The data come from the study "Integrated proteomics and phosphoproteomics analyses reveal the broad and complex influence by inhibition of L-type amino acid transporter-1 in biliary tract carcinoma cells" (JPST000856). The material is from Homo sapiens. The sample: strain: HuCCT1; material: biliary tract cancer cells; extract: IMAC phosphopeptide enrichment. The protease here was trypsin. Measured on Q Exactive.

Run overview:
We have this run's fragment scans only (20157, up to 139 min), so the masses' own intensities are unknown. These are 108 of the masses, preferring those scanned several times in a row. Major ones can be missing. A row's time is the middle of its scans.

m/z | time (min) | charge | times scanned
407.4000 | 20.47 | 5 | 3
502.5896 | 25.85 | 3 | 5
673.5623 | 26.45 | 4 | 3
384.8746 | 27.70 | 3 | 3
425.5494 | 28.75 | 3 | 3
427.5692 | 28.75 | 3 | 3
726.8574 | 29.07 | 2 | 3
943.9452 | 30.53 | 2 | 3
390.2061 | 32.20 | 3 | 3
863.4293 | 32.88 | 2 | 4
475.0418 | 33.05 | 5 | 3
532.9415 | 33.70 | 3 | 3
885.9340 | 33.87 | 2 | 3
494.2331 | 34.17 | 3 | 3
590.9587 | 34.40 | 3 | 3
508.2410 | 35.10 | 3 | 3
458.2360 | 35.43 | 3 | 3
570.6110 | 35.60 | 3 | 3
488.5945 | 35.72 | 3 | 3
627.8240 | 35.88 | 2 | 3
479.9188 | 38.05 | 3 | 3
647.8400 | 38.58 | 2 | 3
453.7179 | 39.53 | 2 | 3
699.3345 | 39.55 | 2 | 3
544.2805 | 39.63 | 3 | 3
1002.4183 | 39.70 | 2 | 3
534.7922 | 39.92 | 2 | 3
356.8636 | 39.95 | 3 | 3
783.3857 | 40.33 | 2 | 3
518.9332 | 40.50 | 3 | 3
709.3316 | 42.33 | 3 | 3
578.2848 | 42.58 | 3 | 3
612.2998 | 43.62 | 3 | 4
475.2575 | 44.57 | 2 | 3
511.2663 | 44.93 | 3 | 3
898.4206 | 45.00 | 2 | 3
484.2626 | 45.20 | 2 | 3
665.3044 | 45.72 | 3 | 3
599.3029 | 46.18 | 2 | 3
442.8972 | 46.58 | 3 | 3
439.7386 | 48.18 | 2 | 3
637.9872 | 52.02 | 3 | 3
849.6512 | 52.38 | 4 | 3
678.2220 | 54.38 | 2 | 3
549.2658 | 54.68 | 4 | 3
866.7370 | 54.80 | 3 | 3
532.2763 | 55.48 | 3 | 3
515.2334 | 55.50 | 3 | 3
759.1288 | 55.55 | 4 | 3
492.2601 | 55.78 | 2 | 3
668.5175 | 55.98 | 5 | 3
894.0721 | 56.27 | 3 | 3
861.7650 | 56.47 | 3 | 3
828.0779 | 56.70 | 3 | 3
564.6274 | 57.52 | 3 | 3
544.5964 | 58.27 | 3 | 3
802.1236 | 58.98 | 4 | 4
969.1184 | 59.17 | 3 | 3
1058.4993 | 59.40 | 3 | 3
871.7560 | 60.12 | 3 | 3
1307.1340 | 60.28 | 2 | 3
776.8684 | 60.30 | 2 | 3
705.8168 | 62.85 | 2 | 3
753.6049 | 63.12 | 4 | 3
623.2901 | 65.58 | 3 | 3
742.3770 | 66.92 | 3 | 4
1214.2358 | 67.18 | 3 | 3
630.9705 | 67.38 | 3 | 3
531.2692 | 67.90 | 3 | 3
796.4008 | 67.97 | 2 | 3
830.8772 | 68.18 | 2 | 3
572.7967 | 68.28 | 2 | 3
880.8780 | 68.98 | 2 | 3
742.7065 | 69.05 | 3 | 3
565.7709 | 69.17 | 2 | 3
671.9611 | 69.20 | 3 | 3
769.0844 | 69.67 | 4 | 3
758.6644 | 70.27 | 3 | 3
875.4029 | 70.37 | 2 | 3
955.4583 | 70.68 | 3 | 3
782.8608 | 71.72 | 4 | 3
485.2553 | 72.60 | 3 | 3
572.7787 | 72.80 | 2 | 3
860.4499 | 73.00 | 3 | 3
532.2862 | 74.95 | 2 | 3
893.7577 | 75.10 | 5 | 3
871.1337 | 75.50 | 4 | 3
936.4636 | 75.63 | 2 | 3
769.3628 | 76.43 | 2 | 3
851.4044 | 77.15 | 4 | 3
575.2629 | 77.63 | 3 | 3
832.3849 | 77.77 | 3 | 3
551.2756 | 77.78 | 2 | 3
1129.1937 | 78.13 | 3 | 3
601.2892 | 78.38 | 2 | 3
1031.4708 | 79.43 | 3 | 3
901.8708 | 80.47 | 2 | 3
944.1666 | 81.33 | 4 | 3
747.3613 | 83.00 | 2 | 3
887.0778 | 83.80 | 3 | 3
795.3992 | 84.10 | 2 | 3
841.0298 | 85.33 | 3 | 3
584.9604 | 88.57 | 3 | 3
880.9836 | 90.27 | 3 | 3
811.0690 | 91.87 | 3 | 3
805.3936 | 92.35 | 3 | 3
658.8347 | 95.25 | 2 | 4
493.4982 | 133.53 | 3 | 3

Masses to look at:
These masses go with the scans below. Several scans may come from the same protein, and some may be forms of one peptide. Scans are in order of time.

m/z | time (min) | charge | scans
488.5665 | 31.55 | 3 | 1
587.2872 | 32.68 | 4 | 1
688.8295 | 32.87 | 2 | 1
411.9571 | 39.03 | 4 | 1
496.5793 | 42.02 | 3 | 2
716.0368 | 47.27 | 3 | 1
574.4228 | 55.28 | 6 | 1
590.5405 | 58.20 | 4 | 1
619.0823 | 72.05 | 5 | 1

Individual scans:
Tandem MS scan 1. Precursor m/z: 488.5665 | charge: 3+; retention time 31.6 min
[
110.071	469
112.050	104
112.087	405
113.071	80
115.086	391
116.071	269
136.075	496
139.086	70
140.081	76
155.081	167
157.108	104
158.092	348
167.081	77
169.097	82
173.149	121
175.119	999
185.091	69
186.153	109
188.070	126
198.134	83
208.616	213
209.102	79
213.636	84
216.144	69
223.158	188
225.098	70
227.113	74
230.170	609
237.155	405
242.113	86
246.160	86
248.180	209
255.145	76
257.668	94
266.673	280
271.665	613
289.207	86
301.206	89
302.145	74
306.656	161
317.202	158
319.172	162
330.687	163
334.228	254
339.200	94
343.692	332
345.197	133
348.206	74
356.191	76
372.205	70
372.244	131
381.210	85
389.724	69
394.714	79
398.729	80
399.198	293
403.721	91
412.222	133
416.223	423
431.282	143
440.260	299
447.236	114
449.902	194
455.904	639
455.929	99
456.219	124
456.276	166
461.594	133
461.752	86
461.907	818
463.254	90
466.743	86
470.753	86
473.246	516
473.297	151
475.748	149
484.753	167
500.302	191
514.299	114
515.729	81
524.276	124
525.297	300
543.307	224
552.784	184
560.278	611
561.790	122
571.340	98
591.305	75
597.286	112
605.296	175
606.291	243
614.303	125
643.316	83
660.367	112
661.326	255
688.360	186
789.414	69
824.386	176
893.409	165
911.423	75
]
Matched peaks: 175.12 is y1, 319.17 is y3, 416.22 is y4, 208.62 is y4++, 473.25 is y5, 560.28 is y6, 661.33 is y7, 824.39 is y8, 317.20 is b1, 237.16 is b2++, 157.11 is y1-H2O, 158.09 is y1-NH3, 302.15 is y3-NH3, 399.20 is y4-NH3, 456.22 is y5-NH3, 643.32 is y7-H2O, 893.41 is y9-H3PO4, 456.28 is b2-NH3, 271.67 is b3-H3PO4++, 403.72 is b5-H3PO4++, 447.24 is b6-H3PO4++, 475.75 is b7-H3PO4++, 515.73 is b7-H2O++, 524.28 is b8-H3PO4++, 552.78 is b9-H3PO4++, 289.21 is a1, 455.90 is p-H3PO4+++, 155.08 is int(GP), 242.11 is int(SGP), 112.09 is immonium R-NH3, 136.08 is immonium Y, 230.17 is tag ion
Call: [+229.1629]-SRS[+79.9663]YTSGPGSR, probability 98%

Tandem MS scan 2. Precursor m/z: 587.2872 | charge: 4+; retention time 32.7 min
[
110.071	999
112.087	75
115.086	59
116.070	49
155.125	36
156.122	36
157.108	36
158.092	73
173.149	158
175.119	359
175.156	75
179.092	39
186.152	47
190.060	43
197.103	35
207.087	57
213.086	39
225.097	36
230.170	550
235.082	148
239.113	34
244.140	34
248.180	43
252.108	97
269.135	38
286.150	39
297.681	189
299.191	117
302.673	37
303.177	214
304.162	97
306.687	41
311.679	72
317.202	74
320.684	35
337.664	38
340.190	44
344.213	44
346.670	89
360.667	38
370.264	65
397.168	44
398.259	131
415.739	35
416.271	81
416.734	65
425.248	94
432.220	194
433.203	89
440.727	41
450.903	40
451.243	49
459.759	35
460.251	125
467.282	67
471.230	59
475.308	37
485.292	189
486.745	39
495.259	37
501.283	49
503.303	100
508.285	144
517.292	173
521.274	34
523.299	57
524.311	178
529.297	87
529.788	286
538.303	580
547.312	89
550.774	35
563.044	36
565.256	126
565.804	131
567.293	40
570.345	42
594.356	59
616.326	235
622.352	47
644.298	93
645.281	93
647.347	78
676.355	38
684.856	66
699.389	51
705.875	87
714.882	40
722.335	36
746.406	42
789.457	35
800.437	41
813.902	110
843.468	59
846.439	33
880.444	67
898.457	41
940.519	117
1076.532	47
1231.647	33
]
Matched peaks: 175.12 is y1, 303.18 is y2, 432.22 is y3, 644.30 is y5, 501.28 is y6++, 397.17 is b1, 360.67 is b4++, 157.11 is y1-H2O, 158.09 is y1-NH3, 286.15 is y2-NH3, 398.26 is b2-H3PO4, 485.29 is b3-H3PO4, 565.26 is b3-H2O, 622.35 is b4-H3PO4, 311.68 is b4-H3PO4++, 340.19 is b5-H3PO4++, 880.44 is b7-H3PO4, 440.73 is b7-H3PO4++, 570.35 is int(K[+229.1629]PD), 699.39 is int(K[+229.1629]PDE), 110.07 is immonium H, 112.09 is immonium R-NH3, 230.17 is tag ion
Call: [+229.1629]-S[+79.9663]VSHGSNHTQK[+229.1629]PDEQR at M+1, probability 45%; else [+229.1629]-SVS[+79.9663]HGSNHTQK[+229.1629]PDEQR at M+1, probability 40%; else [+229.1629]-SVSHGSNHT[+79.9663]QK[+229.1629]PDEQR at M+1, probability 5%; else [+229.1629]-SVSHGS[+79.9663]NHTQK[+229.1629]PDEQR at M+1, probability 5%

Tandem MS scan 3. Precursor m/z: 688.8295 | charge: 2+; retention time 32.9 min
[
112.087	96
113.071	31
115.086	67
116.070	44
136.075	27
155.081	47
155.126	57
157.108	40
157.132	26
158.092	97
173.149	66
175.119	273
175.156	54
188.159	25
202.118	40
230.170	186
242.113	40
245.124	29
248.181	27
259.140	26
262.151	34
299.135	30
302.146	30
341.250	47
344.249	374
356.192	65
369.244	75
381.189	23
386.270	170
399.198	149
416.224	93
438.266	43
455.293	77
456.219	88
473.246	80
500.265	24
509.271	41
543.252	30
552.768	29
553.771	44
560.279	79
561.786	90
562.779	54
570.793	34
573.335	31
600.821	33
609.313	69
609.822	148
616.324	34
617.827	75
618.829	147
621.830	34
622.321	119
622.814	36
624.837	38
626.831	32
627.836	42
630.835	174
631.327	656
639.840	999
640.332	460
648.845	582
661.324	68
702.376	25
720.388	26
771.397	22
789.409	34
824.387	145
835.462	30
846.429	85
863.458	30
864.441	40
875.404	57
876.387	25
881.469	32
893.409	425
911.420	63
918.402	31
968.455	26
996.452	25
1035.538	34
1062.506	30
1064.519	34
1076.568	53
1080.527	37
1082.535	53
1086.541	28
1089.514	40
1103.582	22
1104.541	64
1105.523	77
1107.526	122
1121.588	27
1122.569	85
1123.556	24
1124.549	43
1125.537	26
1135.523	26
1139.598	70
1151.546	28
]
Relative to scan 1, the neutral mass is about 87.03 Da lighter. Shared peaks include that scan's y1, y4, y5, y6, y7 and y8.
Matched peaks: 175.12 is y1, 262.15 is y2, 416.22 is y4, 473.25 is y5, 560.28 is y6, 661.32 is y7, 824.39 is y8, 386.27 is b1, 157.11 is y1-H2O, 158.09 is y1-NH3, 245.12 is y2-NH3, 302.15 is y3-NH3, 399.20 is y4-NH3, 456.22 is y5-NH3, 543.25 is y6-NH3, 893.41 is y9-H3PO4, 455.29 is b2-H3PO4, 863.46 is b6-H3PO4, 509.27 is b8-H3PO4++, 639.84 is p-H3PO4++, 242.11 is int(SGP), 299.14 is int(SGPG), 112.09 is immonium R-NH3, 136.08 is immonium Y, 230.17 is tag ion
Call: [+229.1629]-RS[+79.9663]YTSGPGSR, probability 99%

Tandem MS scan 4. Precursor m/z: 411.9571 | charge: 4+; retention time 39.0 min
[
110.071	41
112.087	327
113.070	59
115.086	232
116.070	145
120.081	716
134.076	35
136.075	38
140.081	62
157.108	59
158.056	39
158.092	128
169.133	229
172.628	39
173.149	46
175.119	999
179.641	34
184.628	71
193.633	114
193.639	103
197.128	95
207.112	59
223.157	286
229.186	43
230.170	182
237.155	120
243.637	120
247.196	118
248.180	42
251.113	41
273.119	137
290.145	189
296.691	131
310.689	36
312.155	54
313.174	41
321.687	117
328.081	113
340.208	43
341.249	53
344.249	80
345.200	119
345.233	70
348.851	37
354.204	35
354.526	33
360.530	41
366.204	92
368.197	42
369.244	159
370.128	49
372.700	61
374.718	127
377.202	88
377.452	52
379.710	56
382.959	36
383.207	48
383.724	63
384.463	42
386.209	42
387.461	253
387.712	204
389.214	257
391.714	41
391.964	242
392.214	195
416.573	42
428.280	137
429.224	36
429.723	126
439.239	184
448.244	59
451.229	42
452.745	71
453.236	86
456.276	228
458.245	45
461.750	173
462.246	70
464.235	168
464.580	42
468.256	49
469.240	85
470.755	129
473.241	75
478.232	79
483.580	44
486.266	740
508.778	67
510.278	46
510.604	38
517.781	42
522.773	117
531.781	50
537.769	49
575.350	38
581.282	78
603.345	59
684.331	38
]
Matched peaks: 175.12 is y1, 290.15 is y2, 389.21 is y3, 486.27 is y4, 243.64 is y4++, 321.69 is y5++, 386.21 is y6++, 193.64 is b1++, 237.16 is b2++, 310.69 is b3++, 354.20 is b4++, 157.11 is y1-H2O, 158.09 is y1-NH3, 273.12 is y2-NH3, 468.26 is y4-H2O, 469.24 is y4-NH3, 313.17 is y5-NH3++, 377.20 is y6-H2O++, 464.24 is y8-H3PO4++, 537.77 is y9-H3PO4++, 581.28 is y10-H3PO4++, 456.28 is b2-NH3, 603.35 is b3-NH3, 345.20 is b4-H2O++, 453.24 is b6-H3PO4++, 387.46 is p-H3PO4++++, 169.13 is int(PV-CO), 197.13 is int(PV), 312.16 is int(PVD), 112.09 is immonium R-NH3, 120.08 is immonium F, 230.17 is tag ion, 387.71 is p-H3PO4++++ isotope
Call: [+229.1629]-RSFSS[+79.9663]Q[+0.9840]RPVDR, probability 80%; else [+229.1629]-RSFS[+79.9663]SQRPVDR at M+1, probability 5%

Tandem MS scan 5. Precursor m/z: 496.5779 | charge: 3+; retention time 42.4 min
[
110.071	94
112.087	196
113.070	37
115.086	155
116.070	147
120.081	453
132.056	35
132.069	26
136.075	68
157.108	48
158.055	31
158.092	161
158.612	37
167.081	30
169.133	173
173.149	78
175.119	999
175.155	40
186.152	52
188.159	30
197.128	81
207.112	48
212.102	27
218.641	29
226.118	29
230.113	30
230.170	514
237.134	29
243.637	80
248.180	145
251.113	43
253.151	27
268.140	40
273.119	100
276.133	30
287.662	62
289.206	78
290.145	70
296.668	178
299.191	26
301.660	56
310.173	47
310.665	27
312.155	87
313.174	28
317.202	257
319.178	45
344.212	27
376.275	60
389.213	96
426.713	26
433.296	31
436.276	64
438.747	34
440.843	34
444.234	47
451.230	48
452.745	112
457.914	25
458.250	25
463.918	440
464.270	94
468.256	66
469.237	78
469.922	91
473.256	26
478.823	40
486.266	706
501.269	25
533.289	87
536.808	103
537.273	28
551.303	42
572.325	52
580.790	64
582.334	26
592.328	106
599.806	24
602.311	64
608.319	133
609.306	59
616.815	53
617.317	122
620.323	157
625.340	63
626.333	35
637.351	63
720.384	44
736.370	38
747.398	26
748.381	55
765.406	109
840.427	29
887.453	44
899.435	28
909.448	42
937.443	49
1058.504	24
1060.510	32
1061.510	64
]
Matched peaks: 175.12 is y1, 290.15 is y2, 389.21 is y3, 486.27 is y4, 243.64 is y4++, 317.20 is b1, 464.27 is b2, 551.30 is b3, 157.11 is y1-H2O, 158.09 is y1-NH3, 273.12 is y2-NH3, 468.26 is y4-H2O, 469.24 is y4-NH3, 625.34 is y5-NH3, 313.17 is y5-NH3++, 537.27 is y9-H3PO4++, 533.29 is b3-H2O, 620.32 is b4-H3PO4, 748.38 is b5-H3PO4, 452.75 is b6-H3PO4++, 501.27 is b7-H3PO4++, 608.32 is b9-H3PO4++, 289.21 is a1, 436.28 is a2, 463.92 is p-H3PO4+++, 169.13 is int(PV-CO), 197.13 is int(PV), 312.16 is int(PVD), 112.09 is immonium R-NH3, 120.08 is immonium F, 230.17 is tag ion
Call: [+229.1629]-SFSS[+79.9663]QRPVDR, probability 60%; else [+229.1629]-SFS[+79.9663]SQRPVDR, probability 40%

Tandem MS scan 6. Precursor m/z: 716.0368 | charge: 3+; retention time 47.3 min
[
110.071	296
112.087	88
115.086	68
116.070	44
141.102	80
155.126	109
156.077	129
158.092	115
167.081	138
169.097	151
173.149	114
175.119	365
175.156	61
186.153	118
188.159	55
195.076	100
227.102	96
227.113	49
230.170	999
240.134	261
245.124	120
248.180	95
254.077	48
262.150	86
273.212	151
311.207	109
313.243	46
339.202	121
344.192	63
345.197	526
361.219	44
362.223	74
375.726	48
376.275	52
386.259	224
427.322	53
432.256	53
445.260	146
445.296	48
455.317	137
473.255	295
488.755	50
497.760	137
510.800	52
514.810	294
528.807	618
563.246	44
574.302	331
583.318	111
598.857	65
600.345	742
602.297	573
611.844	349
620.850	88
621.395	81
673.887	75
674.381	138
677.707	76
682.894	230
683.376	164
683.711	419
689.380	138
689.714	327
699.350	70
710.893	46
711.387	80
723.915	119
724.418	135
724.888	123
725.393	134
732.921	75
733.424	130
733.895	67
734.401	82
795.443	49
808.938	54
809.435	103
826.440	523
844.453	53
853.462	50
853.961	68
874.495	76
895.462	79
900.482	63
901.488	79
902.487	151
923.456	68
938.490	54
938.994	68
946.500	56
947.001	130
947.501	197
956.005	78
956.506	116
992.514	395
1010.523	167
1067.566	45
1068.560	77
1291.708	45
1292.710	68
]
Matched peaks: 175.12 is y1, 262.15 is y2, 361.22 is y3, 432.26 is y4, 600.35 is y6, 826.44 is y8, 345.20 is b1, 473.26 is b2, 602.30 is b3, 699.35 is b4, 528.81 is b5++, 158.09 is y1-NH3, 245.12 is y2-NH3, 344.19 is y3-NH3, 583.32 is y6-NH3, 895.46 is y9-H3PO4, 992.51 is y10-H3PO4, 723.92 is y12-H3PO4++, 611.84 is b7-H3PO4++, 724.89 is b9-H3PO4++, 808.94 is b11-H3PO4++, 844.45 is b12-H3PO4++, 445.26 is a2, 574.30 is a3, 683.38 is p-H3PO4+++, 141.10 is int(PA-CO), 169.10 is int(PA), 227.10 is int(EP), 240.13 is int(PAA), 339.20 is int(PAAV), 427.32 is int(PK[+229.1629]-CO), 455.32 is int(PK[+229.1629]), 112.09 is immonium R-NH3, 230.17 is tag ion, 724.42 is y12-H3PO4++ isotope, 725.39 is b9-H3PO4++ isotope, 809.44 is b11-H3PO4++ isotope
Call: [+229.1629]-DQEPK[+229.1629]PS[+79.9663]PEPAAVSR, probability 99%

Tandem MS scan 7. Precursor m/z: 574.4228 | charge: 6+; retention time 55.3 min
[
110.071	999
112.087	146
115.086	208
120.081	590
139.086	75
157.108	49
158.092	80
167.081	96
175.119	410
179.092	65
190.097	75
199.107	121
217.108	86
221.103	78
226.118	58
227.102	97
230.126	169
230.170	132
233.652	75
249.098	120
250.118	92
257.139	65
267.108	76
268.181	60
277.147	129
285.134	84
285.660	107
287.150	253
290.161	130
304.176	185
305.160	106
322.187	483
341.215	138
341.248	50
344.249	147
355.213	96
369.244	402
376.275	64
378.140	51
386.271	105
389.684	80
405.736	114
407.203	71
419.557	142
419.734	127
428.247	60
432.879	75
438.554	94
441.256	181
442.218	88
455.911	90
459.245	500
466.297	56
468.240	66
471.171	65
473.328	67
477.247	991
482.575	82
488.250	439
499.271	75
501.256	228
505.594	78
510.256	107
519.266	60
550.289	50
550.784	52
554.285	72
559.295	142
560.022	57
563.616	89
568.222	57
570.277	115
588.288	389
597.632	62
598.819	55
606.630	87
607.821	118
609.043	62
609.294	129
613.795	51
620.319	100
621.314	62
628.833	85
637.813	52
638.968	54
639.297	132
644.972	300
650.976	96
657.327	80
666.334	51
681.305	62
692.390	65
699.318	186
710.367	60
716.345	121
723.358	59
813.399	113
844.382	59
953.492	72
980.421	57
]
Matched peaks: 175.12 is y1, 322.19 is y2, 459.25 is y3, 230.13 is y3++, 588.29 is y4, 716.35 is y5, 813.40 is y6, 407.20 is y6++, 386.27 is b1, 355.21 is b4++, 419.73 is b5++, 953.49 is b6, 477.25 is b6++, 550.78 is b7++, 628.83 is b8++, 419.56 is b8+++, 157.11 is y1-H2O, 158.09 is y1-NH3, 304.18 is y2-H2O, 305.16 is y2-NH3, 442.22 is y3-NH3, 570.28 is y4-H2O, 699.32 is y5-NH3, 657.33 is y10-H3PO4++, 466.30 is b2-NH3, 233.65 is b2-NH3++, 692.39 is b4-NH3, 468.24 is b6-H2O++, 620.32 is b8-NH3++, 199.11 is int(PE-CO), 226.12 is int(PQ), 227.10 is int(PE), 249.10 is int(EH-H2O), 257.14 is int(HF-CO), 267.11 is int(EH), 285.13 is int(HF), 471.17 is int(PEED), 568.22 is int(PPEED), 110.07 is immonium H, 112.09 is immonium R-NH3, 120.08 is immonium F, 230.17 is tag ion
Call: [+229.1629]-RPPEEDFRHS[+79.9663]PEEDFRQS[+79.9663]PQEHFR, probability 99%

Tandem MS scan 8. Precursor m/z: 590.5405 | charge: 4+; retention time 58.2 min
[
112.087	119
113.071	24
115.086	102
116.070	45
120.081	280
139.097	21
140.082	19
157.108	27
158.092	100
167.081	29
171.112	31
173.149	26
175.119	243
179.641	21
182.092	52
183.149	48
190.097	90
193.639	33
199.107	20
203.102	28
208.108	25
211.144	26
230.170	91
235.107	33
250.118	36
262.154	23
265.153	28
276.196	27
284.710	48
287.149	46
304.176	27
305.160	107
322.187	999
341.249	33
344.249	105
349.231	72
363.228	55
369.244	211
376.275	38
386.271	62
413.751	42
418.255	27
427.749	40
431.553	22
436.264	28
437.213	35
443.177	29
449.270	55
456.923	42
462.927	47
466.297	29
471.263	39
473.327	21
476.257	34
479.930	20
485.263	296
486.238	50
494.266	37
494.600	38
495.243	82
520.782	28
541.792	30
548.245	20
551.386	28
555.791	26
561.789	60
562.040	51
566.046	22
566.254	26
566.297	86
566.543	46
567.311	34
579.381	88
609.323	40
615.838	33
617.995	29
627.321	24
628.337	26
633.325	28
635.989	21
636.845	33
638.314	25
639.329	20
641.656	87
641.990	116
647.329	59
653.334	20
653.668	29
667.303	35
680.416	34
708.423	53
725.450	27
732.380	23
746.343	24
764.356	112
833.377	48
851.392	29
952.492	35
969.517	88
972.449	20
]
Matched peaks: 175.12 is y1, 322.19 is y2, 437.21 is y3, 566.25 is y4, 667.30 is y5, 764.36 is y6, 386.27 is b1, 193.64 is b1++, 725.45 is b4, 363.23 is b4++, 427.75 is b5++, 969.52 is b6, 485.26 is b6++, 636.85 is b8++, 157.11 is y1-H2O, 158.09 is y1-NH3, 304.18 is y2-H2O, 305.16 is y2-NH3, 548.25 is y4-H2O, 746.34 is y6-H2O, 833.38 is y7-H3PO4, 495.24 is y8-H3PO4++, 466.30 is b2-NH3, 579.38 is b3-NH3, 708.42 is b4-NH3, 952.49 is b6-NH3, 476.26 is b6-H2O++, 628.34 is b8-NH3++, 566.05 is p-H3PO4++++, 171.11 is int(PT-CO), 183.15 is int(PL-CO), 199.11 is int(PT), 211.14 is int(PL), 443.18 is int(PTED), 112.09 is immonium R-NH3, 120.08 is immonium F, 230.17 is tag ion
Call: [+229.1629]-RPLEEDFRRS[+79.9663]PTEDFR, probability 99%

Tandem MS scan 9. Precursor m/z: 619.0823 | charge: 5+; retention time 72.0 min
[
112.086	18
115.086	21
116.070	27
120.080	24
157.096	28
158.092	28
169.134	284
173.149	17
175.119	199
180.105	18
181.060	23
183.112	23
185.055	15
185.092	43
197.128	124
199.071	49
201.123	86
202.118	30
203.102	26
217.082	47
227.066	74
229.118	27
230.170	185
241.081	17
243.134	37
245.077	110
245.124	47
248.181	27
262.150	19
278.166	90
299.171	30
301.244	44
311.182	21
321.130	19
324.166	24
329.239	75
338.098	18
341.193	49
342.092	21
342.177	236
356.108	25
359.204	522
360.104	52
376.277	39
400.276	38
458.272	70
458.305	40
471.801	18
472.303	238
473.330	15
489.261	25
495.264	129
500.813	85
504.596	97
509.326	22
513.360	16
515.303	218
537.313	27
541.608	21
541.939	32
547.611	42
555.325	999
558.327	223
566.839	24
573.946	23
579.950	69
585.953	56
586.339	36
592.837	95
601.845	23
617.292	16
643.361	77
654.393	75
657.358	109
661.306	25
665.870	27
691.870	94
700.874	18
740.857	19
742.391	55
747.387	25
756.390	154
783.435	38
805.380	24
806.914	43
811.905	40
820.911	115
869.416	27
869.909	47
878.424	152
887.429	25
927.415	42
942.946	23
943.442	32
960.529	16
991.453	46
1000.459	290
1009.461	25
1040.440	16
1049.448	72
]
Matched peaks: 175.12 is y1, 262.15 is y2, 359.20 is y3, 180.11 is y3++, 458.27 is y4, 555.33 is y5, 278.17 is y5++, 654.39 is y6, 783.44 is y7, 329.24 is b1, 400.28 is b2, 515.30 is b3, 586.34 is b4, 472.30 is b5++, 500.81 is b6++, 558.33 is b7++, 158.09 is y1-NH3, 245.12 is y2-NH3, 341.19 is y3-H2O, 342.18 is y3-NH3, 537.31 is y5-H2O, 592.84 is b8-H3PO4++, 657.36 is b9-H3PO4++, 740.86 is b10-H3PO4++, 805.38 is b11-H3PO4++, 927.42 is b13-H3PO4++, 1049.45 is b15-H3PO4++, 301.24 is a1, 157.10 is int(PS-CO), 169.13 is int(VP-CO), 185.09 is int(PS), 197.13 is int(VP), 201.12 is int(DL-CO), 217.08 is int(ED-CO), 227.07 is int(ED-H2O), 229.12 is int(DL), 243.13 is int(LE), 245.08 is int(ED), 342.09 is int(DED-H2O), 360.10 is int(DED), 112.09 is immonium R-NH3, 230.17 is tag ion
Call: [+229.1629]-VADAK[+229.1629]GDS[+79.9663]ES[+79.9663]EEDEDLEVPVPSR, probability 99%

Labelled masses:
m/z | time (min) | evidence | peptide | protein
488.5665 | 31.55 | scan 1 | [+229.1629]-SRS[+79.9663]YTSGPGSR | KRT8 (or a close relative)
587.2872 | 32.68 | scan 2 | [+229.1629]-S[+79.9663]VSHGSNHTQK[+229.1629]PDEQR at M+1 (site uncertain) | PRRC2C
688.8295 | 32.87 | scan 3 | [+229.1629]-RS[+79.9663]YTSGPGSR | KRT8 (or a close relative)
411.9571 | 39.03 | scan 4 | [+229.1629]-RSFSS[+79.9663]Q[+0.9840]RPVDR (modification uncertain) | PRRC2C
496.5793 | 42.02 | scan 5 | [+229.1629]-SFSS[+79.9663]QRPVDR (site uncertain) | PRRC2C
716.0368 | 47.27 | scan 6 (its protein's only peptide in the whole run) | [+229.1629]-DQEPK[+229.1629]PS[+79.9663]PEPAAVSR | ZNF703 (rests on one peptide)
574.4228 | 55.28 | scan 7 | [+229.1629]-RPPEEDFRHS[+79.9663]PEEDFRQS[+79.9663]PQEHFR | RBM12B
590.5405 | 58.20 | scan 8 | [+229.1629]-RPLEEDFRRS[+79.9663]PTEDFR | RBM12B
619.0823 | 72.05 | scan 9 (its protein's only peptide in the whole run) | [+229.1629]-VADAK[+229.1629]GDS[+79.9663]ES[+79.9663]EEDEDLEVPVPSR | PRKAR2A (rests on one peptide)

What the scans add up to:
- Scans 1 and 3: 2 peptides of Keratin, type II cytoskeletal 8 (KRT8, P05787). These scans cover residues 22-32 of its 483 residues.
- Scans 2, 4 and 5: 3 peptides of Protein PRRC2C (PRRC2C, Q9Y520). These scans cover residues 924-939 and 1541-1551 of its 2896 residues.
- Scans 7 and 8: 2 peptides of RNA-binding protein 12B (RBM12B, Q8IXT5). These scans cover residues 629-644 and 701-724 of its 1001 residues.